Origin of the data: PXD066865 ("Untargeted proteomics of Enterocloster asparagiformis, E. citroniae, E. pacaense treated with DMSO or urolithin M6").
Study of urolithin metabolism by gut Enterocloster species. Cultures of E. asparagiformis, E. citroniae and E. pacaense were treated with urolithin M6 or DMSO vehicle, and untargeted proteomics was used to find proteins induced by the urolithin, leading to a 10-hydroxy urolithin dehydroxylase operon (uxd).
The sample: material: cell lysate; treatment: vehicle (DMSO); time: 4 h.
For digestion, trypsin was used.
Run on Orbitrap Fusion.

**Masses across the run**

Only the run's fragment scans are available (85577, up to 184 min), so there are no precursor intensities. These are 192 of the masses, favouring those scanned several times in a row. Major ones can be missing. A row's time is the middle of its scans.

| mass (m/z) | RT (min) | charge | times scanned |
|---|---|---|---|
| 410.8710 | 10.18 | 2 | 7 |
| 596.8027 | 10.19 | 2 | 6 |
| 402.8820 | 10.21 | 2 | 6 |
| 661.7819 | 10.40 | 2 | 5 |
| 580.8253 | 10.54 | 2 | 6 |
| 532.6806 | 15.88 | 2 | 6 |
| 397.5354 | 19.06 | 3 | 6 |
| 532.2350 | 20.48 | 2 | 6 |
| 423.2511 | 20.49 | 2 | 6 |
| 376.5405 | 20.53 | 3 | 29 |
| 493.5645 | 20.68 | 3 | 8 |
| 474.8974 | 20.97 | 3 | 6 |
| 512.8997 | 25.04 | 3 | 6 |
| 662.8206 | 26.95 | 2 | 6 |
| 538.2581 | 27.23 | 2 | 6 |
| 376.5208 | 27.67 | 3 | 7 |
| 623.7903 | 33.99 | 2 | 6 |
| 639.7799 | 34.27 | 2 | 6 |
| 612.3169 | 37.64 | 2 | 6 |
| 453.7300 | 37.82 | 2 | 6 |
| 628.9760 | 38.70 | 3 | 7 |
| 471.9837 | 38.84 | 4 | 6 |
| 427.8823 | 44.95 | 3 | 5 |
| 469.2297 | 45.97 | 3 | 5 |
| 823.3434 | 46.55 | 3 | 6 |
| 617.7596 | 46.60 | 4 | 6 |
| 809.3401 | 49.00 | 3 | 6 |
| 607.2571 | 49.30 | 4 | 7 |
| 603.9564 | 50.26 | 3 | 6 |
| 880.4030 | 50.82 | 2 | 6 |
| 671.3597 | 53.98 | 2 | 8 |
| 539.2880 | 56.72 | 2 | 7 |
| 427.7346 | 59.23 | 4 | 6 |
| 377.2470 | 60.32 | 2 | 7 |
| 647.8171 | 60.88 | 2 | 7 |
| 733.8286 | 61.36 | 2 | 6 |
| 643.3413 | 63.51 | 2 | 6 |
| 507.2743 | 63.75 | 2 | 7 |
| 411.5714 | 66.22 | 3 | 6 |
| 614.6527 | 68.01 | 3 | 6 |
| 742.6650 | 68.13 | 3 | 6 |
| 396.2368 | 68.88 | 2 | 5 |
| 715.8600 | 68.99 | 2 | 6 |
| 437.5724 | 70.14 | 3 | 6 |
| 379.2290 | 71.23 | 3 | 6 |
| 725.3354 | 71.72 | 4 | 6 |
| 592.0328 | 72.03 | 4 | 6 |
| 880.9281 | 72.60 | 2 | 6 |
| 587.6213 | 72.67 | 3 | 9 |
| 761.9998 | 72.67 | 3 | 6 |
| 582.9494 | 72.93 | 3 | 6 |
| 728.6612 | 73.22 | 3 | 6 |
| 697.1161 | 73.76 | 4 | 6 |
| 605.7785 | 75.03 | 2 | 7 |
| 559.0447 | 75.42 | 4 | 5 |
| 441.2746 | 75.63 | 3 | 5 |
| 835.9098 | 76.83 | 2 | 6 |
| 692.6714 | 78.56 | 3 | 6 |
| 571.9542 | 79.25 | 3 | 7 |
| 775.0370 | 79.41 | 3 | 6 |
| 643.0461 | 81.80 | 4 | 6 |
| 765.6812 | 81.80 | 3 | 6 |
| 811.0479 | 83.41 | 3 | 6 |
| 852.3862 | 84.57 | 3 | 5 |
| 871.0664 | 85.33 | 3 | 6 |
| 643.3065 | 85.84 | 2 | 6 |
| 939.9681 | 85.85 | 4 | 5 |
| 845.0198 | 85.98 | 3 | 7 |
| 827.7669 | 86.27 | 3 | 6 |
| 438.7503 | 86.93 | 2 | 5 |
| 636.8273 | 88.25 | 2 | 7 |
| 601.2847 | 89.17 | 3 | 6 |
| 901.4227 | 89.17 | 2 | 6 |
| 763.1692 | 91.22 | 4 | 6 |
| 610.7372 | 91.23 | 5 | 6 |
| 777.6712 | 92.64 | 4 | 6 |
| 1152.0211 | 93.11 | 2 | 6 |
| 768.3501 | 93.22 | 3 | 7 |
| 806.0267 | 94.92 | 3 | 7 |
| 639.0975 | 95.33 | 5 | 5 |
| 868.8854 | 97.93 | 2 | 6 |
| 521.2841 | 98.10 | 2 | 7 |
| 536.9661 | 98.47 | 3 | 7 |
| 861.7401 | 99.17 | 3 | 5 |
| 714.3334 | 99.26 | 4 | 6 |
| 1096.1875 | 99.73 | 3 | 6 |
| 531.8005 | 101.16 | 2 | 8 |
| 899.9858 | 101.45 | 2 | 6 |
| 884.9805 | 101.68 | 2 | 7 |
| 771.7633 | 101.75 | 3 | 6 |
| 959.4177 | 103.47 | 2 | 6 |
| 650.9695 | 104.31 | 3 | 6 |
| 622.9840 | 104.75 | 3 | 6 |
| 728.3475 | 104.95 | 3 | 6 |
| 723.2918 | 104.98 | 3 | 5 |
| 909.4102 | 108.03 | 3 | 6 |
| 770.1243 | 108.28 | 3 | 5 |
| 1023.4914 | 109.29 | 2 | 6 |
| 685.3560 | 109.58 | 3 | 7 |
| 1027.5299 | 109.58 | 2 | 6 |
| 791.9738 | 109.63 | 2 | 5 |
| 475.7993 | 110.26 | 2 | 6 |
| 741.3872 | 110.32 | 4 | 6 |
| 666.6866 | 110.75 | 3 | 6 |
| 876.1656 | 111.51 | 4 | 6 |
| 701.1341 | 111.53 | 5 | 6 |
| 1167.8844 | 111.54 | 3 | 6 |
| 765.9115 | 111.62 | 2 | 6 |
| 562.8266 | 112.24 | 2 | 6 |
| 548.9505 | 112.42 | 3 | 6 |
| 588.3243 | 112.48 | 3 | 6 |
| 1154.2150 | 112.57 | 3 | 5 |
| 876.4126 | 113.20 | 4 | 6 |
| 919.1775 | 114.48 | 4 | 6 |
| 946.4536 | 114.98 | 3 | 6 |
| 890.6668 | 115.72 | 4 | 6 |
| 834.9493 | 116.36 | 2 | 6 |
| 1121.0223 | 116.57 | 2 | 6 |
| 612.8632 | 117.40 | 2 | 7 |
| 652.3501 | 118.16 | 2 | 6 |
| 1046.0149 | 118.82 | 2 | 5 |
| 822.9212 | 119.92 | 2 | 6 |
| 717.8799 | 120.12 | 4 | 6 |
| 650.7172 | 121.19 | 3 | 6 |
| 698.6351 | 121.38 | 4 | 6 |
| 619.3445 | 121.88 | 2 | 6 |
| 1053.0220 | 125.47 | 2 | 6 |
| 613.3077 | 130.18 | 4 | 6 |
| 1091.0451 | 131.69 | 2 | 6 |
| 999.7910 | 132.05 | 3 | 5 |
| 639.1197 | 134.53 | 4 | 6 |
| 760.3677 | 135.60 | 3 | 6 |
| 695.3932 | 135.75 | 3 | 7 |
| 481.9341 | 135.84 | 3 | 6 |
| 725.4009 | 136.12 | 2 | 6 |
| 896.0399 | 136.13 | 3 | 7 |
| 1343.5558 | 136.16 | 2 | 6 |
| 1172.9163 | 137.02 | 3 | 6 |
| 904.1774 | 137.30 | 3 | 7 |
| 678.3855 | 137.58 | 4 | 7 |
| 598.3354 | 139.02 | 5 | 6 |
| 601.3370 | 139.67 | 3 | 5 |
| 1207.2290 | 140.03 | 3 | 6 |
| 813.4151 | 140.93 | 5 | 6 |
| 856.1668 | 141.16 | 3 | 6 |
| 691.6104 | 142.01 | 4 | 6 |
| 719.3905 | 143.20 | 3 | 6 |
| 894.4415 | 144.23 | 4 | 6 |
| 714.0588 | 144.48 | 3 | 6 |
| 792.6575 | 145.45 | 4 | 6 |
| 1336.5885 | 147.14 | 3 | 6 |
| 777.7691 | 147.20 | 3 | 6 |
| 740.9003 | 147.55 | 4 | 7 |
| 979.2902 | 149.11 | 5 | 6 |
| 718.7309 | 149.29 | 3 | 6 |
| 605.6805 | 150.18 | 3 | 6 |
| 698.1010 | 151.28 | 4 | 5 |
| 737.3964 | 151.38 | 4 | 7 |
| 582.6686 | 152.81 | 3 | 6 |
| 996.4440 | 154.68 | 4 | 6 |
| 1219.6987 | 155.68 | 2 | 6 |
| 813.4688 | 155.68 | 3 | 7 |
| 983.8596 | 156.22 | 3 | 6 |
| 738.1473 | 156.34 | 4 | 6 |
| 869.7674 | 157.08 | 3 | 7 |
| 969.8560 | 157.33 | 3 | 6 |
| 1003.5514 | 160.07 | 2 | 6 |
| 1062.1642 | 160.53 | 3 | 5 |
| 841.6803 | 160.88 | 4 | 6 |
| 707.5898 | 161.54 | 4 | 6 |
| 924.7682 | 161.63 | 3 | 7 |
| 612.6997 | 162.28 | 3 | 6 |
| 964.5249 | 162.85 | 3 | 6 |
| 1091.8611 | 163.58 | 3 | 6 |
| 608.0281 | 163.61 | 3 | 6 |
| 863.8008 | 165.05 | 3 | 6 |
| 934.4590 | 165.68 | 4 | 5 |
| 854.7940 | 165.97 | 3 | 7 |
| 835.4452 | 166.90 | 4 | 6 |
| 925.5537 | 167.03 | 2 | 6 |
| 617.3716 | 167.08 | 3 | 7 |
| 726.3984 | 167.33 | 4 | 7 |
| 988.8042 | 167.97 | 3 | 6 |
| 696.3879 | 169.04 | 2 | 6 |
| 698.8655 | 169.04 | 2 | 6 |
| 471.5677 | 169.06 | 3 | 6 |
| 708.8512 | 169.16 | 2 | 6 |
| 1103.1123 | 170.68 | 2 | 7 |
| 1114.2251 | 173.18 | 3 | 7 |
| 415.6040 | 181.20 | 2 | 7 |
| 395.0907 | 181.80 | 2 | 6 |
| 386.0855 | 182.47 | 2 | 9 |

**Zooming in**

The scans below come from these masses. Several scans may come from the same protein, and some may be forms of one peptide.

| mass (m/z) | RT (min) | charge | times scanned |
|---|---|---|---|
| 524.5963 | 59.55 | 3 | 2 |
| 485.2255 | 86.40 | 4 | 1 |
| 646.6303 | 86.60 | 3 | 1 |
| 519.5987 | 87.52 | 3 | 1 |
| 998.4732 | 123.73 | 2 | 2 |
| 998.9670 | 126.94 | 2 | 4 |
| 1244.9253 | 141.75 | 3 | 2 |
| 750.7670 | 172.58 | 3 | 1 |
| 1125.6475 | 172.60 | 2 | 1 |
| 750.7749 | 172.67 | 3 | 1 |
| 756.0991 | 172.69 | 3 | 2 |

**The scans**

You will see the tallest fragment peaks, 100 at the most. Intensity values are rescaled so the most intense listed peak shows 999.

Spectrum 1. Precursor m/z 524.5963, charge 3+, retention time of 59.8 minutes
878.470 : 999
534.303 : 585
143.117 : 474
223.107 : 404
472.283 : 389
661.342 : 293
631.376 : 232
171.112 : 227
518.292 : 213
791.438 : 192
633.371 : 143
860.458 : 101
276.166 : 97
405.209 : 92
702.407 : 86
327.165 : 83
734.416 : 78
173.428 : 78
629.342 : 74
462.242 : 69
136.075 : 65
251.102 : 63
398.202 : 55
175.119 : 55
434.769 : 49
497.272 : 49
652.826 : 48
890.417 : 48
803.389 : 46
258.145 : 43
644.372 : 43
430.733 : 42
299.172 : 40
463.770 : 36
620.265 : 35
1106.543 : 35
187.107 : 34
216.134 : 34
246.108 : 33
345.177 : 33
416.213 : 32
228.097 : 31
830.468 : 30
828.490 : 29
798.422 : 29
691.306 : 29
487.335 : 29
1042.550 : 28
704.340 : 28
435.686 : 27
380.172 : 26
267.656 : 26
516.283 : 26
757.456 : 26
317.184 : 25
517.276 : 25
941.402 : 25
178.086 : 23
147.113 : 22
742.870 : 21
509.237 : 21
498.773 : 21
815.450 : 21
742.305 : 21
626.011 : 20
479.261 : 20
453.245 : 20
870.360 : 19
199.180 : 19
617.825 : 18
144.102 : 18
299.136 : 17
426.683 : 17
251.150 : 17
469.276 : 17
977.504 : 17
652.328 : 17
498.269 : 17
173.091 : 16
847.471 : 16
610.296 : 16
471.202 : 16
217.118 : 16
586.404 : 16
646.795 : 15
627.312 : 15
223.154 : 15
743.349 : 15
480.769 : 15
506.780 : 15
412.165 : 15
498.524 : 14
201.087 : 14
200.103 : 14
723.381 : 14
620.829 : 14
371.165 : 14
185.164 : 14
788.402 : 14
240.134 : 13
Ranked matches:
  SYSKEM(+15.99)QALIETR [confident, 99%]
From: Amidohydrolase (CLOSTASPAR_05263, C0D7L6, [Clostridium] asparagiforme)
Identified fragments: {"175.119": "y1", "276.166": "y2", "405.209": "y3", "518.292": "y4", "631.376": "y5", "702.407": "y6", "830.468": "y7", "977.504": "y8", "1106.543": "y9", "617.825": "y10^2", "661.342": "y11^2", "742.870": "y12^2", "251.102": "b2", "742.305": "b6", "870.360": "b7", "435.686": "b7^2", "941.402": "b8", "471.202": "b8^2", "1042.550": "y9-CH4SO", "629.342": "y11-CH4SO^2", "652.826": "y11-NH3^2", "426.683": "b7-H2O^2", "223.107": "a2", "327.165": "int. SKE-H2O", "345.177": "int. SKE", "136.075": "immonium Y"}
Looks chimeric with: AVSGTVPVYR, 2+, precursor 524.79. Ions: b2 171.112, b3 258.145, b5 416.213, y4 534.303, y5 633.371, y6 734.416, y7 791.438, y8 878.470

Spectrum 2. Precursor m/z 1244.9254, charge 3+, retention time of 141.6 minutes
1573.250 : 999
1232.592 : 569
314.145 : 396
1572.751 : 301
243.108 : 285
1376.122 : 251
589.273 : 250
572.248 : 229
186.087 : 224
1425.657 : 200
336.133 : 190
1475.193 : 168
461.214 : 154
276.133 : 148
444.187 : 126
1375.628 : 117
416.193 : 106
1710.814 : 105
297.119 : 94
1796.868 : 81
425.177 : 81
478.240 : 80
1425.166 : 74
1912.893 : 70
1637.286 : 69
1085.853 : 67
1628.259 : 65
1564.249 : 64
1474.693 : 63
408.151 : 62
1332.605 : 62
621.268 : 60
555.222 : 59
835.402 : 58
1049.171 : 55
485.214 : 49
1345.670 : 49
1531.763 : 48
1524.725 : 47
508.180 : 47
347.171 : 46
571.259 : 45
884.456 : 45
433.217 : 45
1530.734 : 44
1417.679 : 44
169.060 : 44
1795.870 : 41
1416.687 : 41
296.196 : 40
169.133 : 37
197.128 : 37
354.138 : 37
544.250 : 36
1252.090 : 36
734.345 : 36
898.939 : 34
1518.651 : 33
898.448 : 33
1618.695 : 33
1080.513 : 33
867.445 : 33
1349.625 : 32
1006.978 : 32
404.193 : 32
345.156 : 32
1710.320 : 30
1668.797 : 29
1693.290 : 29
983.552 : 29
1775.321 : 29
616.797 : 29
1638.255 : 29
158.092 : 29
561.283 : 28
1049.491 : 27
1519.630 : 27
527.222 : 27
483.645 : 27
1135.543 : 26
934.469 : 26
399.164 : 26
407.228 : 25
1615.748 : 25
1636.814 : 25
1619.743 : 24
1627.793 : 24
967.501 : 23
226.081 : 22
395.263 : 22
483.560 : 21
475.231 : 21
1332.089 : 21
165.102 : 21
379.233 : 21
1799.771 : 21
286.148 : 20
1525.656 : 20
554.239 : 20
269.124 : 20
Ranked matches:
  NAGAFQPVVVSC[+58.0055]TELFTDGAHNAIPSNVTILGDC[+58.0055]R [probable, 90%]
From: Amidohydrolase (CLOSTASPAR_05263, C0D7L6, [Clostridium] asparagiforme)
Identified fragments: {"336.133": "y2", "226.081": "y3^2", "508.180": "y4", "621.268": "y5", "734.345": "y6", "835.402": "y7", "934.469": "y8", "1135.543": "y10", "1232.592": "y11", "616.797": "y11^2", "1345.670": "y12", "1416.687": "y13", "1530.734": "y14", "1795.870": "y17", "898.448": "y17^2", "1332.089": "y24^2", "1375.628": "y25^2", "1425.166": "y26^2", "1474.693": "y27^2", "1572.751": "y29^2", "1636.814": "y30^2", "1710.320": "y31^2", "186.087": "b2", "243.108": "b3", "314.145": "b4", "461.214": "b5", "589.273": "b6", "884.456": "b9", "1332.605": "b13", "1564.249": "y29-NH3^2", "1627.793": "y30-H2O^2", "1628.259": "y30-NH3^2", "169.060": "b2-NH3", "297.119": "b4-NH3", "444.187": "b5-NH3", "571.259": "b6-H2O", "572.248": "b6-NH3", "867.445": "b9-NH3", "158.092": "a2", "286.148": "a4", "433.217": "a5", "169.133": "int. PV-CO", "197.128": "int. PV", "276.133": "int. FQ", "296.196": "int. PVV", "347.171": "int. AFQ", "395.263": "int. PVVV", "404.193": "int. GAFQ", "1376.122": "y25^2 iso1", "1417.679": "y13 iso1", "1425.657": "y26^2 iso1", "1475.193": "y27^2 iso1", "1573.250": "y29^2 iso1", "1710.814": "y31^2 iso1", "1796.868": "y17 iso1"}

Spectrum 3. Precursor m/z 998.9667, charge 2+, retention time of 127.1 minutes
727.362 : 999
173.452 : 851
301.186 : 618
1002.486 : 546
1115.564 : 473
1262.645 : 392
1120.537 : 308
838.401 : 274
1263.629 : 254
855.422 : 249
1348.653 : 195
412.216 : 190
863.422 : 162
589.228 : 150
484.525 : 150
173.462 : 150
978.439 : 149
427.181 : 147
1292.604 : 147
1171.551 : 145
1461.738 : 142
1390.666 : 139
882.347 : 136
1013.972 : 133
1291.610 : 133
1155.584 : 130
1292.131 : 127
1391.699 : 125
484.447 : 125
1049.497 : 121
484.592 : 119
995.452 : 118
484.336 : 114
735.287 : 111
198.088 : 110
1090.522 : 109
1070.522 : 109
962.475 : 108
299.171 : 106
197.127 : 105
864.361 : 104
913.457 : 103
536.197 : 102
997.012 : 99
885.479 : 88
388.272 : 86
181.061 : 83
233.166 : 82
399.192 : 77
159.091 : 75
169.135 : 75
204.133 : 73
Ranked matches:
  DFN(+0.98)GTAQFLFQPAEEPGK [probable, 85%]
From: Amidohydrolase (CLOSTASPAR_05263, C0D7L6, [Clostridium] asparagiforme)
Identified fragments: {"204.133": "y2", "301.186": "y3", "727.362": "y7", "855.422": "y8", "1002.486": "y9", "1115.564": "y10", "1262.645": "y11", "1461.738": "y13", "536.197": "b5", "735.287": "b7", "882.347": "b8", "995.452": "b9", "412.216": "y4-H2O", "838.401": "y8-NH3", "589.228": "b6-H2O", "864.361": "b8-H2O", "978.439": "b9-NH3", "427.181": "int. PAEE"}

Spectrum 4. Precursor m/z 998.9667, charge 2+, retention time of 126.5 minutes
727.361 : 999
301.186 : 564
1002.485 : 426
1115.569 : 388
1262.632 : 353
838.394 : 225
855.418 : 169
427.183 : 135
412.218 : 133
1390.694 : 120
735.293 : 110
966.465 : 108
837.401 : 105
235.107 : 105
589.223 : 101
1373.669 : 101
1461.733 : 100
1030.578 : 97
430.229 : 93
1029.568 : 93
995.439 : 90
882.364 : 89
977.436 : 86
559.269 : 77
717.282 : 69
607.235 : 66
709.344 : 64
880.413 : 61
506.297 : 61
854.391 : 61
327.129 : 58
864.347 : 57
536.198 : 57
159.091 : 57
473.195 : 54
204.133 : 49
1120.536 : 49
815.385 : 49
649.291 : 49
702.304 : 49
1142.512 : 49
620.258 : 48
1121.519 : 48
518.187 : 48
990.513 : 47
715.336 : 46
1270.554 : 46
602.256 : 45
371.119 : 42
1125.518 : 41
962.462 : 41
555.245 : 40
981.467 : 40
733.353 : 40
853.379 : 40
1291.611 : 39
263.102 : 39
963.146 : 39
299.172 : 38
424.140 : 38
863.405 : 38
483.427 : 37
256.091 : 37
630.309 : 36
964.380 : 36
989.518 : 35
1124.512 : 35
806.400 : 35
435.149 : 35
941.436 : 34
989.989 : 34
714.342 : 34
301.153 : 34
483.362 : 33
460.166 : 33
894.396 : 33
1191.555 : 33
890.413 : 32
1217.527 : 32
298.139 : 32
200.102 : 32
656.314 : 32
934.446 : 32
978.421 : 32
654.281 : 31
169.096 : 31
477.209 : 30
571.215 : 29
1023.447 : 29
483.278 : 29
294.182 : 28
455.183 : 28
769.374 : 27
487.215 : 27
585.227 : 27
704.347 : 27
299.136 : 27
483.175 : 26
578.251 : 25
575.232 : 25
The same precursor as scan 3. The peaks in common include scan 3's y2, y3, y7, y8, y9, y10, y11 and y13.
Ranked matches:
  DFN(+0.98)GTAQFLFQPAEEPGK [confident, 98%]
From: Amidohydrolase (CLOSTASPAR_05263, C0D7L6, [Clostridium] asparagiforme)
Identified fragments: {"204.133": "y2", "301.186": "y3", "430.229": "y4", "559.269": "y5", "630.309": "y6", "727.361": "y7", "855.418": "y8", "1002.485": "y9", "1115.569": "y10", "1262.632": "y11", "1390.694": "y12", "1461.733": "y13", "263.102": "b2", "435.149": "b4", "536.198": "b5", "607.235": "b6", "735.293": "b7", "882.364": "b8", "995.439": "b9", "1142.512": "b10", "412.218": "y4-H2O", "709.344": "y7-H2O", "837.401": "y8-H2O", "838.394": "y8-NH3", "1373.669": "y12-NH3", "518.187": "b5-H2O", "589.223": "b6-H2O", "717.282": "b7-H2O", "864.347": "b8-H2O", "977.436": "b9-H2O", "978.421": "b9-NH3", "1124.512": "b10-H2O", "235.107": "a2", "169.096": "int. PA", "200.102": "int. AQ", "298.139": "int. PAE", "427.183": "int. PAEE", "1125.518": "b10-H2O iso1"}

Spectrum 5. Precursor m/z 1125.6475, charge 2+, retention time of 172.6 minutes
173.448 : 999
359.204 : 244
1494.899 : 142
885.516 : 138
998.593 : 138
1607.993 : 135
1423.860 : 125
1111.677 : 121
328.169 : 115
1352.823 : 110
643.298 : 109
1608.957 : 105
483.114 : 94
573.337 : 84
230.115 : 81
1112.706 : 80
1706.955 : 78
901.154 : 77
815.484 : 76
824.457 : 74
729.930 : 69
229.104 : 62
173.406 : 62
Ranked matches:
  TVDPMVIAAQIILALQTIPSR [probable, 90%]
From: Amidohydrolase (CLOSTASPAR_05263, C0D7L6, [Clostridium] asparagiforme)
Identified fragments: {"359.204": "y3", "573.337": "y5", "885.516": "y8", "998.593": "y9", "1111.677": "y10", "1352.823": "y12", "1423.860": "y13", "1494.899": "y14", "1607.993": "y15", "328.169": "int. PMV"}

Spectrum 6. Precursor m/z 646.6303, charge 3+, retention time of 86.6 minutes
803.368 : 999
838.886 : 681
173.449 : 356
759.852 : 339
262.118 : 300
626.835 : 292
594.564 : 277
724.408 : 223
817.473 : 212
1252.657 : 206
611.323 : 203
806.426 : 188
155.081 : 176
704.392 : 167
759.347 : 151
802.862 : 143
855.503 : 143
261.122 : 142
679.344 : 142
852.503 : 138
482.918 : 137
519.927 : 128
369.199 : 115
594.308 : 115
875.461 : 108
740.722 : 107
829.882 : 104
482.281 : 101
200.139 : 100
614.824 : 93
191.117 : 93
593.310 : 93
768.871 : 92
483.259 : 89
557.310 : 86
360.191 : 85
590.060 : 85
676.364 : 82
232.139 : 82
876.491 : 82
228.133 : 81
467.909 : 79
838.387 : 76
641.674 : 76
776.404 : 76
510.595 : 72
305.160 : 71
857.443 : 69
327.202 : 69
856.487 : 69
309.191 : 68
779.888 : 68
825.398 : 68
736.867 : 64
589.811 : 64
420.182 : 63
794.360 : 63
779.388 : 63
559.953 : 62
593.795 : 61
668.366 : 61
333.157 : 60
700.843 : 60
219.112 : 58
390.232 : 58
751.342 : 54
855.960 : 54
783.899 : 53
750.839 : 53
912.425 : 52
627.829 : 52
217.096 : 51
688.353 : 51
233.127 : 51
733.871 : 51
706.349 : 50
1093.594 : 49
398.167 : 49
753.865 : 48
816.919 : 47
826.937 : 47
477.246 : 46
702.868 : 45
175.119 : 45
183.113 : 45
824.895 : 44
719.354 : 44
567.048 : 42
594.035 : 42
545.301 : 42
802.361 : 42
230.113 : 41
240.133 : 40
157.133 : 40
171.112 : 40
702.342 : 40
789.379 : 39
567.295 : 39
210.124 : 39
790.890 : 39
Ranked matches:
  GGFASC[+58.0055]EDNFKIEIHGR [probable, 90%]
From: Amidohydrolase (CLOSTASPAR_05263, C0D7L6, [Clostridium] asparagiforme)
Identified fragments: {"175.119": "y1", "232.139": "y2", "369.199": "y3", "482.281": "y4", "611.323": "y5", "724.408": "y6", "852.503": "y7", "557.310": "y9^2", "614.824": "y10^2", "679.344": "y11^2", "759.852": "y12^2", "803.368": "y13^2", "838.886": "y14^2", "912.425": "y15^2", "262.118": "b3", "333.157": "b4", "420.182": "b5", "593.310": "y5-H2O", "751.342": "y12-NH3^2", "794.360": "y13-H2O^2", "829.882": "y14-H2O^2", "305.160": "a4"}

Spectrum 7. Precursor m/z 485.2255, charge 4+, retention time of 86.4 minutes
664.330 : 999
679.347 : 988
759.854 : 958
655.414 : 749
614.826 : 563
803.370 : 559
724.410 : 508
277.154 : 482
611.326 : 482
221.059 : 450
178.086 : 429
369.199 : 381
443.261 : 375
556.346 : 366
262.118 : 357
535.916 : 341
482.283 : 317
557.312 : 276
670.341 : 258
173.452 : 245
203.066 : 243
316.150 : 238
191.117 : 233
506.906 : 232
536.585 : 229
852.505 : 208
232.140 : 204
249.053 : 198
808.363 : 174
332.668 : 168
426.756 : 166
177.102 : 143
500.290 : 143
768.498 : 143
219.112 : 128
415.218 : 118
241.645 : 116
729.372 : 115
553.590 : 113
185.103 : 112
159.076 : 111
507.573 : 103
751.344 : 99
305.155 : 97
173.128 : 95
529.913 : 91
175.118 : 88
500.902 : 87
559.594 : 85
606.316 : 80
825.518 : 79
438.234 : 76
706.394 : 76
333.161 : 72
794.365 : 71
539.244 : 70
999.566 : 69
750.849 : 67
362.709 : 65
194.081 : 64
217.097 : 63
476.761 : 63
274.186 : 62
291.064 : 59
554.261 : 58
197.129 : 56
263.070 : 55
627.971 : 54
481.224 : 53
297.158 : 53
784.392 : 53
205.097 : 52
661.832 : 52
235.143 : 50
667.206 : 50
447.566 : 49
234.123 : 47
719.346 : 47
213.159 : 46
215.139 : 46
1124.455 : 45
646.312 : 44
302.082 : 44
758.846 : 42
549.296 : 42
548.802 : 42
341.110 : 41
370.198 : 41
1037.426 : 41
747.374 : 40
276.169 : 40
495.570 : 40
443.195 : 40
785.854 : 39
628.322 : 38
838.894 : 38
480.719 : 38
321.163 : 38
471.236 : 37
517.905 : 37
Same neutral mass as scan 6, at another charge and at about the same time. The peaks in common include that scan's y6, y7, y9^2, y10^2, y11^2, y12^2, y13^2 and y14^2.
Ranked matches:
  GGFASC[+58.0055]EDNFKIEIHGR [probable, 90%]
From: Amidohydrolase (CLOSTASPAR_05263, C0D7L6, [Clostridium] asparagiforme)
Identified fragments: {"175.118": "y1", "232.140": "y2", "369.199": "y3", "185.103": "y3^2", "482.283": "y4", "241.645": "y4^2", "611.326": "y5", "724.410": "y6", "362.709": "y6^2", "852.505": "y7", "426.756": "y7^2", "999.566": "y8", "500.290": "y8^2", "557.312": "y9^2", "614.826": "y10^2", "679.347": "y11^2", "759.854": "y12^2", "506.906": "y12^3", "803.370": "y13^2", "535.916": "y13^3", "838.894": "y14^2", "559.594": "y14^3", "262.118": "b3", "297.158": "y5-H2O^2", "706.394": "y6-H2O", "548.802": "y9-NH3^2", "606.316": "y10-NH3^2", "670.341": "y11-H2O^2", "750.849": "y12-H2O^2", "751.344": "y12-NH3^2", "794.365": "y13-H2O^2", "234.123": "a3", "480.719": "parent-H2O^4", "159.076": "int. AS", "177.102": "int. GF-CO", "191.117": "int. FA-CO", "205.097": "int. GF", "219.112": "int. FA", "221.059": "int. SC[+58.0055]-CO", "249.053": "int. SC[+58.0055]", "263.070": "int. C[+58.0055]E-CO", "276.169": "int. FK", "291.064": "int. C[+58.0055]E"}

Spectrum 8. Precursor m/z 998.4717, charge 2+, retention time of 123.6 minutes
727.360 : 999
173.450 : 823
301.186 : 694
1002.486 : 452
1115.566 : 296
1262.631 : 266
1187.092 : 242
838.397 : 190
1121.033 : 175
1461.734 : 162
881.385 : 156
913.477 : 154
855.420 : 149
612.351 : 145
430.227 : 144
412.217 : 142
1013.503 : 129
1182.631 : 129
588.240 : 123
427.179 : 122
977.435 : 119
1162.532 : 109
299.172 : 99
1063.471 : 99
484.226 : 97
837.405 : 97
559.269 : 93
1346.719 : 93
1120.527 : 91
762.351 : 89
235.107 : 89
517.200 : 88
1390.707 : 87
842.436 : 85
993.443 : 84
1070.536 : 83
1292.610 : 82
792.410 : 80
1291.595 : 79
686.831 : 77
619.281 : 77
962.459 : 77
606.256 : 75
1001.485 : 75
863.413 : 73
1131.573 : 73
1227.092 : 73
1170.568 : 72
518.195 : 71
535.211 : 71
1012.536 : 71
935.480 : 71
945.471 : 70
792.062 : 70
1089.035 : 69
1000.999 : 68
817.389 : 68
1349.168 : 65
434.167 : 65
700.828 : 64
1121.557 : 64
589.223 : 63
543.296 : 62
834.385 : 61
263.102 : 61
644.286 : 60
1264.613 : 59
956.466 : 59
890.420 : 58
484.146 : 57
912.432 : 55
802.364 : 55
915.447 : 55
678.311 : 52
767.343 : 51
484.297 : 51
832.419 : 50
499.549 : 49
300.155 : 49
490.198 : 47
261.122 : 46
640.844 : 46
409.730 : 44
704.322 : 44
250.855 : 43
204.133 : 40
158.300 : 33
Compared with scan 3, this peptide measures about 0.99 Da lighter. Shared peaks include scan 3's y2, y3, y7, y8, y9, y10, y11 and y13. Shifted by that mass: scan 3's b5 to 535.211.
Ranked matches:
  DFNGTAQFLFQPAEEPGK [confident, 99%]
From: Amidohydrolase (CLOSTASPAR_05263, C0D7L6, [Clostridium] asparagiforme)
Identified fragments: {"204.133": "y2", "301.186": "y3", "430.227": "y4", "559.269": "y5", "727.360": "y7", "855.420": "y8", "1002.486": "y9", "1115.566": "y10", "1262.631": "y11", "1390.707": "y12", "1461.734": "y13", "263.102": "b2", "434.167": "b4", "535.211": "b5", "606.256": "b6", "881.385": "b8", "412.217": "y4-H2O", "837.405": "y8-H2O", "838.397": "y8-NH3", "517.200": "b5-H2O", "518.195": "b5-NH3", "588.240": "b6-H2O", "589.223": "b6-NH3", "977.435": "b9-NH3", "235.107": "a2", "427.179": "int. PAEE"}

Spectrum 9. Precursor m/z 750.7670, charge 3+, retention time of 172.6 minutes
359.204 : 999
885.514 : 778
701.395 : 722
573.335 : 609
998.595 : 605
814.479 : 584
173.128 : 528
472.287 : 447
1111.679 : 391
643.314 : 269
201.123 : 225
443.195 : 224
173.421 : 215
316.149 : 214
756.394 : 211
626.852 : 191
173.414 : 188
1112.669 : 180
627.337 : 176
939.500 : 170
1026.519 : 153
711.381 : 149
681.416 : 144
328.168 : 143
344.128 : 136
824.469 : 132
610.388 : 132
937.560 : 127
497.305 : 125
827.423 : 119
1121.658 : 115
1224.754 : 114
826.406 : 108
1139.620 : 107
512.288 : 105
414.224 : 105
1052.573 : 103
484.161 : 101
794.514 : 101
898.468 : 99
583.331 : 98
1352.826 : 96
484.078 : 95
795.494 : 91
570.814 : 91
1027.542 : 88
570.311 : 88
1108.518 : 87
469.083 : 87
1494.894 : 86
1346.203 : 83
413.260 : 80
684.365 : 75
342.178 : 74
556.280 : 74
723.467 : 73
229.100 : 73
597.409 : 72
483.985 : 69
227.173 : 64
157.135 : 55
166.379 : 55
Same neutral mass as scan 5, in a different charge state and at about the same time. Shared peaks include scan 5's y3, y5, y8, y9, y10, y12 and y14.
Ranked matches:
  TVDPMVIAAQIILALQTIPSR [confident, 99%]
From: Amidohydrolase (CLOSTASPAR_05263, C0D7L6, [Clostridium] asparagiforme)
Identified fragments: {"359.204": "y3", "472.287": "y4", "573.335": "y5", "701.395": "y6", "814.479": "y7", "885.514": "y8", "998.595": "y9", "1111.679": "y10", "1224.754": "y11", "1352.826": "y12", "1494.894": "y14", "201.123": "b2", "316.149": "b3", "643.314": "b6", "756.394": "b7", "827.423": "b8", "898.468": "b9", "1026.519": "b10", "1139.620": "b11", "342.178": "y3-NH3", "684.365": "y6-NH3", "795.494": "y15-H2O^2", "173.128": "a2", "227.173": "int. II", "229.100": "int. PM", "328.168": "int. PMV", "344.128": "int. DPM", "443.195": "int. VDPM", "512.288": "int. PMVIA"}

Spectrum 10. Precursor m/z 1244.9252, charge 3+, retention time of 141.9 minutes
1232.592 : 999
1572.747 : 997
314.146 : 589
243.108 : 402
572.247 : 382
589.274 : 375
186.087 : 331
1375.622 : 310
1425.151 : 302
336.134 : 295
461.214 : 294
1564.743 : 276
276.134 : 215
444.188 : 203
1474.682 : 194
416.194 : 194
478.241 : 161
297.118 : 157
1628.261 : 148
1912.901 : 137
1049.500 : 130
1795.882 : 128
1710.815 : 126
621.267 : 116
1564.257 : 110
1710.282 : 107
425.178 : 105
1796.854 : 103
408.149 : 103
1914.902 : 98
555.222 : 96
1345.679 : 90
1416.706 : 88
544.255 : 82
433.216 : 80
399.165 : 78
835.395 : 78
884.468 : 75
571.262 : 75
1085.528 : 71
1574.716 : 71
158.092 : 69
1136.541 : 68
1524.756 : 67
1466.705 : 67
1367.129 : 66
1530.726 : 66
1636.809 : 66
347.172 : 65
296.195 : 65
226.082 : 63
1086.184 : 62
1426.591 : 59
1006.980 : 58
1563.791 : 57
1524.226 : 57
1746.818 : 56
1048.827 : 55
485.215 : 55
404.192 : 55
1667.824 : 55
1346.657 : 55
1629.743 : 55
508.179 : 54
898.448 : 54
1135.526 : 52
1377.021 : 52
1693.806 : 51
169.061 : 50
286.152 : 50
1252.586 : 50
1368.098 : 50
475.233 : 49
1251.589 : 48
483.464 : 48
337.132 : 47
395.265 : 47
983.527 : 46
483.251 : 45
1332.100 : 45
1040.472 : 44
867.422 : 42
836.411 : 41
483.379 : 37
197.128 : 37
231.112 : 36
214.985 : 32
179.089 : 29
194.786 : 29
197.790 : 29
The same precursor as scan 2 and at about the same time. Recurring here: scan 2's y17, y17^2, y24^2, y25^2, y26^2, y27^2, y29^2 and y30^2.
Ranked matches:
  NAGAFQPVVVSC[+58.0055]TELFTDGAHNAIPSNVTILGDC[+58.0055]R [probable, 90%]
From: Amidohydrolase (CLOSTASPAR_05263, C0D7L6, [Clostridium] asparagiforme)
Identified fragments: {"336.134": "y2", "226.082": "y3^2", "508.179": "y4", "621.267": "y5", "835.395": "y7", "1135.526": "y10", "1232.592": "y11", "1345.679": "y12", "1416.706": "y13", "1667.824": "y15", "1795.882": "y17", "898.448": "y17^2", "1136.541": "y21^2", "1251.589": "y23^2", "1332.100": "y24^2", "1375.622": "y25^2", "1425.151": "y26^2", "1474.682": "y27^2", "1524.226": "y28^2", "1572.747": "y29^2", "1636.809": "y30^2", "1710.282": "y31^2", "186.087": "b2", "243.108": "b3", "314.146": "b4", "461.214": "b5", "589.274": "b6", "884.468": "b9", "983.527": "b10", "1367.129": "y25-NH3^2", "1564.257": "y29-NH3^2", "1628.261": "y30-NH3^2", "169.061": "b2-NH3", "297.118": "b4-NH3", "444.188": "b5-NH3", "571.262": "b6-H2O", "572.247": "b6-NH3", "867.422": "b9-NH3", "158.092": "a2", "286.152": "a4", "433.216": "a5", "197.128": "int. PV", "276.134": "int. FQ", "296.195": "int. PVV", "347.172": "int. AFQ", "395.265": "int. PVVV", "404.192": "int. GAFQ"}

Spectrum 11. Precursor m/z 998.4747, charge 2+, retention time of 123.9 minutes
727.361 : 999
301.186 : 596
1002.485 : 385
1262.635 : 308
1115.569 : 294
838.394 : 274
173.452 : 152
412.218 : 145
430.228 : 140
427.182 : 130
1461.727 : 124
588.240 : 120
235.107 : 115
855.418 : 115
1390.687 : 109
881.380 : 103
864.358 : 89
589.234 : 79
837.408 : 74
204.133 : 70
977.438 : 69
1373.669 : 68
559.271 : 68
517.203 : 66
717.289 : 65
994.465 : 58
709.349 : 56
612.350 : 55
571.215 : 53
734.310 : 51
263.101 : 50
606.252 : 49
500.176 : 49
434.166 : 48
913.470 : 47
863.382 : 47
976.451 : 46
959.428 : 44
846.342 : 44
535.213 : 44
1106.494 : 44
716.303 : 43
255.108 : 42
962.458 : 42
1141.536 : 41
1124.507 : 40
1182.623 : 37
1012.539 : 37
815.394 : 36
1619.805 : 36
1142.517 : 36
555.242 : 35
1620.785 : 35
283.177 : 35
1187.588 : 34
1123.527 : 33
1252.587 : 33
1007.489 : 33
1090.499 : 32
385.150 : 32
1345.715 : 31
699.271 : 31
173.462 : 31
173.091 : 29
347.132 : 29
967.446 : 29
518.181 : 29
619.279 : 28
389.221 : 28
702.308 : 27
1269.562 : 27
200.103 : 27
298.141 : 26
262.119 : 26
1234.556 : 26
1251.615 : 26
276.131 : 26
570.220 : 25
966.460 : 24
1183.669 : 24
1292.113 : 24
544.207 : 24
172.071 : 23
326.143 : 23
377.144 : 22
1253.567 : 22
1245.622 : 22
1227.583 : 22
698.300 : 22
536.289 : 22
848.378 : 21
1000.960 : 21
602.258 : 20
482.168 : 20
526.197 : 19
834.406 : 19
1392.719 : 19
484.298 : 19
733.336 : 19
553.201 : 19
Same precursor as scan 8 and at about the same time. The peaks in common include scan 8's y5, y7, y8, y9, y10, y11, y12 and y13.
Ranked matches:
  DFNGTAQFLFQPAEEPGK [confident, 99%]
From: Amidohydrolase (CLOSTASPAR_05263, C0D7L6, [Clostridium] asparagiforme)
Identified fragments: {"204.133": "y2", "301.186": "y3", "430.228": "y4", "559.271": "y5", "727.361": "y7", "855.418": "y8", "1002.485": "y9", "1115.569": "y10", "1262.635": "y11", "1390.687": "y12", "1461.727": "y13", "1619.805": "y15", "263.101": "b2", "377.144": "b3", "434.166": "b4", "535.213": "b5", "606.252": "b6", "734.310": "b7", "881.380": "b8", "994.465": "b9", "1141.536": "b10", "283.177": "y3-H2O", "412.218": "y4-H2O", "709.349": "y7-H2O", "837.408": "y8-H2O", "838.394": "y8-NH3", "1245.622": "y11-NH3", "1373.669": "y12-NH3", "517.203": "b5-H2O", "518.181": "b5-NH3", "588.240": "b6-H2O", "716.303": "b7-H2O", "717.289": "b7-NH3", "864.358": "b8-NH3", "976.451": "b9-H2O", "977.438": "b9-NH3", "1123.527": "b10-H2O", "1124.507": "b10-NH3", "235.107": "a2", "966.460": "a9", "172.071": "int. NG", "173.091": "int. TA", "200.103": "int. AQ", "262.119": "int. FN", "276.131": "int. QF", "298.141": "int. PAE", "427.182": "int. PAEE", "536.289": "int. QFLF"}

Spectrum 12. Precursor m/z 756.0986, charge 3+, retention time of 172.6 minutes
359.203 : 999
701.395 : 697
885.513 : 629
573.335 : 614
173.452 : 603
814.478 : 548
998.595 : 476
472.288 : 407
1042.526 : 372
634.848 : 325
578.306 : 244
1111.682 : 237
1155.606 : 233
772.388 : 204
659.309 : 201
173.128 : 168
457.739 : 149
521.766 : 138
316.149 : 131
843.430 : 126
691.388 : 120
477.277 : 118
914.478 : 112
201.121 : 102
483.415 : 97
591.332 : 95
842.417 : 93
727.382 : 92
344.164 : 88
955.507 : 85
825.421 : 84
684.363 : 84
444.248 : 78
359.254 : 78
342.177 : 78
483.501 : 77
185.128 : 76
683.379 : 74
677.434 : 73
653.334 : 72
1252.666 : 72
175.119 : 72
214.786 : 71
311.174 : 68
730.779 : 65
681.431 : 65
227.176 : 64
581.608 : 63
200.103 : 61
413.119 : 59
Against scan 5, this peptide measures about 15.99 Da heavier. The peaks in common include that scan's y3, y5, y8, y9 and y10.
Ranked matches:
  TVDPM(+15.99)VIAAQIILALQTIPSR [confident, 99%]
From: Amidohydrolase (CLOSTASPAR_05263, C0D7L6, [Clostridium] asparagiforme)
Identified fragments: {"175.119": "y1", "359.203": "y3", "472.288": "y4", "573.335": "y5", "701.395": "y6", "814.478": "y7", "885.513": "y8", "998.595": "y9", "1111.682": "y10", "201.121": "b2", "316.149": "b3", "659.309": "b6", "772.388": "b7", "843.430": "b8", "914.478": "b9", "1042.526": "b10", "1155.606": "b11", "342.177": "y3-NH3", "683.379": "y6-H2O", "684.363": "y6-NH3", "825.421": "b8-H2O", "173.128": "a2", "185.128": "int. IA", "200.103": "int. AQ", "227.176": "int. II", "344.164": "int. PM(+15.99)V"}

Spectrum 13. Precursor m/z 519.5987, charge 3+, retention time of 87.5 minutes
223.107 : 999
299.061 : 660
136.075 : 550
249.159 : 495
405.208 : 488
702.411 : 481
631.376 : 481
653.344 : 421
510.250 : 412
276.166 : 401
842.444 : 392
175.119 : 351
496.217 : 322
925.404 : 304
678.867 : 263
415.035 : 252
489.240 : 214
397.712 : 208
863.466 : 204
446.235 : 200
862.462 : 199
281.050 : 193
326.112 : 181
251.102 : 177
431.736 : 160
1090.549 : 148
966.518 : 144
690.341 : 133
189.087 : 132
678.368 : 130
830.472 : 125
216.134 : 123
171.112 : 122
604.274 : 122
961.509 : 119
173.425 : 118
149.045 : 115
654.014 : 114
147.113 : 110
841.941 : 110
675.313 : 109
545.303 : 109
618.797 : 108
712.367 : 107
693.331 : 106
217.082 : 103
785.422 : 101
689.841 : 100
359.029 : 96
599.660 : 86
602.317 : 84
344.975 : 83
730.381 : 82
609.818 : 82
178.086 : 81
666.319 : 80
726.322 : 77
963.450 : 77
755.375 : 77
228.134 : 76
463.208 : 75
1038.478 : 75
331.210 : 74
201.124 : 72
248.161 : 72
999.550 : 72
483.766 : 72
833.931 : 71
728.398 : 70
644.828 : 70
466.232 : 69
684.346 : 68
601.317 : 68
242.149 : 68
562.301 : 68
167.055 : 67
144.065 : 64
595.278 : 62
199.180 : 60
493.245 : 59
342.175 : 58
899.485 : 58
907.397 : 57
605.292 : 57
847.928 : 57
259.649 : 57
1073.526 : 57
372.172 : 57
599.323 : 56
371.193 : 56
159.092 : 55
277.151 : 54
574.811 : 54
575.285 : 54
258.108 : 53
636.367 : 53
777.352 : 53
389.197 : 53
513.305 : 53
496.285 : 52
Ranked matches:
  SYSKEMQALIETR picked at isotope +1 [confident, 99%]
From: Amidohydrolase (CLOSTASPAR_05263, C0D7L6, [Clostridium] asparagiforme)
Identified fragments: {"175.119": "y1", "276.166": "y2", "405.208": "y3", "259.649": "y4^2", "631.376": "y5", "702.411": "y6", "830.472": "y7", "961.509": "y8", "1090.549": "y9", "653.344": "y11^2", "251.102": "b2", "466.232": "b4", "595.278": "b5", "726.322": "b6", "925.404": "b8", "463.208": "b8^2", "1038.478": "b9", "1073.526": "y9-NH3", "601.317": "y10-NH3^2", "644.828": "y11-NH3^2", "907.397": "b8-H2O", "223.107": "a2", "136.075": "immonium Y"}

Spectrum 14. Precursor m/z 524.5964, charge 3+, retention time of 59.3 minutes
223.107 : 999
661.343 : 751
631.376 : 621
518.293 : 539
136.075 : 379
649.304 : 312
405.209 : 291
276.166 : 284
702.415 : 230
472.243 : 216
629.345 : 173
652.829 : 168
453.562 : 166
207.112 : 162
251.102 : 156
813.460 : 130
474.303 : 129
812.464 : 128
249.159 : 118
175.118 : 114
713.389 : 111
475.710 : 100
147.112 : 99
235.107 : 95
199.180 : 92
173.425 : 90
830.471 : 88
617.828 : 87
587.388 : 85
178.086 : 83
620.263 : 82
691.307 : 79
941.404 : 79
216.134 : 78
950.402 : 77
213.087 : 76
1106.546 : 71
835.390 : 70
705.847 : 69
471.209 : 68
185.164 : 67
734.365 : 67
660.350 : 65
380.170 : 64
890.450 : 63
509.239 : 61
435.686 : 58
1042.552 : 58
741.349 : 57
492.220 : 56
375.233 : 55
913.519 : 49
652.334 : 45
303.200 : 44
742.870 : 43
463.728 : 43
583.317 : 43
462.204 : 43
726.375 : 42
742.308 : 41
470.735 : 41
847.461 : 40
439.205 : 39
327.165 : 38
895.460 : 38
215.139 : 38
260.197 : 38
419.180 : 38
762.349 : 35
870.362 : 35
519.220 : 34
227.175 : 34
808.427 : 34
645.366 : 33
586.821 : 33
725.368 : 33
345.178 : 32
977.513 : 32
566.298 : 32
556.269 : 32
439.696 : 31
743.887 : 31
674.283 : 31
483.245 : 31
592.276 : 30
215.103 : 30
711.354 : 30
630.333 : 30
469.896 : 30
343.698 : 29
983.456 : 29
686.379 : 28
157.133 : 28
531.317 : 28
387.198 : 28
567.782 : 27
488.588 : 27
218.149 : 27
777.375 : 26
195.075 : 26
The same precursor as scan 1. The peaks in common include scan 1's y5, y6, y7, y8, y9, y10^2, y11^2 and y12^2.
Ranked matches:
  SYSKEM(+15.99)QALIETR [confident, 99%]
From: Amidohydrolase (CLOSTASPAR_05263, C0D7L6, [Clostridium] asparagiforme)
Identified fragments: {"175.118": "y1", "276.166": "y2", "405.209": "y3", "518.293": "y4", "631.376": "y5", "702.415": "y6", "830.471": "y7", "977.513": "y8", "1106.546": "y9", "617.828": "y10^2", "661.343": "y11^2", "742.870": "y12^2", "251.102": "b2", "742.308": "b6", "870.362": "b7", "435.686": "b7^2", "941.404": "b8", "471.209": "b8^2", "387.198": "y3-H2O", "812.464": "y7-H2O", "1042.552": "y9-CH4SO", "629.345": "y11-CH4SO^2", "652.334": "y11-H2O^2", "652.829": "y11-NH3^2", "734.365": "y12-NH3^2", "462.204": "b8-H2O^2", "223.107": "a2", "199.180": "int. LI-CO", "216.134": "int. SK", "227.175": "int. LI", "327.165": "int. SKE-H2O", "345.178": "int. SKE", "136.075": "immonium Y", "813.460": "y7-H2O iso1"}

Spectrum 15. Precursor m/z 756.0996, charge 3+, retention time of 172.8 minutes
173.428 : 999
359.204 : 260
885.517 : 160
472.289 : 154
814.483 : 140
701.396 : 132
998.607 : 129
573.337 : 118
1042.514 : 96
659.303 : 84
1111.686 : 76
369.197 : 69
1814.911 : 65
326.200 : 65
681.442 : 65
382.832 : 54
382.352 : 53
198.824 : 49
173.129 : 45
Same precursor as scan 12 and at about the same time. Recurring here: that scan's y3, y4, y5, y6, y7, y8, y9 and y10.
Ranked matches:
  TVDPM(+15.99)VIAAQIILALQTIPSR [confident, 99%]
From: Amidohydrolase (CLOSTASPAR_05263, C0D7L6, [Clostridium] asparagiforme)
Identified fragments: {"359.204": "y3", "472.289": "y4", "573.337": "y5", "701.396": "y6", "814.483": "y7", "885.517": "y8", "998.607": "y9", "1111.686": "y10", "659.303": "b6", "173.129": "a2"}

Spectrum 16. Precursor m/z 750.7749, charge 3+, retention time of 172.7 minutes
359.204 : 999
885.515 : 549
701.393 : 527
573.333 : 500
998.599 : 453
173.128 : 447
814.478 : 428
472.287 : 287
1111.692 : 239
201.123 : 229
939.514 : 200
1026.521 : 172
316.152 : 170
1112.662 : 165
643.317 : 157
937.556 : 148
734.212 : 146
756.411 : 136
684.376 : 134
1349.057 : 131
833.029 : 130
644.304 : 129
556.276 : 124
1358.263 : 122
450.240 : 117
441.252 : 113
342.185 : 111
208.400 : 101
The same neutral mass as scan 5, at another charge and at about the same time. Recurring here: that scan's y3, y5, y8, y9 and y10.
Ranked matches:
  TVDPMVIAAQIILALQTIPSR [probable, 90%]
From: Amidohydrolase (CLOSTASPAR_05263, C0D7L6, [Clostridium] asparagiforme)
Identified fragments: {"359.204": "y3", "472.287": "y4", "573.333": "y5", "701.393": "y6", "814.478": "y7", "885.515": "y8", "998.599": "y9", "1111.692": "y10", "201.123": "b2", "316.152": "b3", "643.317": "b6", "1026.521": "b10", "684.376": "y6-NH3", "173.128": "a2", "441.252": "int. PMVI"}

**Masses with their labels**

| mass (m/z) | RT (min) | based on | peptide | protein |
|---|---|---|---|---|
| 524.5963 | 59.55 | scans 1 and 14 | SYSKEM(+15.99)QALIETR | Amidohydrolase (C0D7L6) |
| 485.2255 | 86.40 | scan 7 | GGFASC[+58.0055]EDNFKIEIHGR | Amidohydrolase (C0D7L6) |
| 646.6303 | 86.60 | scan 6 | GGFASC[+58.0055]EDNFKIEIHGR | Amidohydrolase (C0D7L6) |
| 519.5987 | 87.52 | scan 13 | SYSKEMQALIETR picked at isotope +1 | Amidohydrolase (C0D7L6) |
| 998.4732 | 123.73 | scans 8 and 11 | DFNGTAQFLFQPAEEPGK | Amidohydrolase (C0D7L6) |
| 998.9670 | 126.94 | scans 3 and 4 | DFN(+0.98)GTAQFLFQPAEEPGK | Amidohydrolase (C0D7L6) |
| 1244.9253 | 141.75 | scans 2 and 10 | NAGAFQPVVVSC[+58.0055]TELFTDGAHNAIPSNVTILGDC[+58.0055]R | Amidohydrolase (C0D7L6) |
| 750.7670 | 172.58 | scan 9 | TVDPMVIAAQIILALQTIPSR | Amidohydrolase (C0D7L6) |
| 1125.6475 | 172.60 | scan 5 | TVDPMVIAAQIILALQTIPSR | Amidohydrolase (C0D7L6) |
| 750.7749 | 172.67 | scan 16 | TVDPMVIAAQIILALQTIPSR | Amidohydrolase (C0D7L6) |
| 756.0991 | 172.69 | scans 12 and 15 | TVDPM(+15.99)VIAAQIILALQTIPSR | Amidohydrolase (C0D7L6) |

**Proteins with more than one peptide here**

- Scans 1, 2, 3, 4, 5, 6, 7, 8, 9, 10, 11, 12, 13, 14, 15 and 16: 5 peptides of Amidohydrolase (CLOSTASPAR_05263, C0D7L6, [Clostridium] asparagiforme). These scans cover residues 116-133, 171-187 and 197-265 of its 384 residues.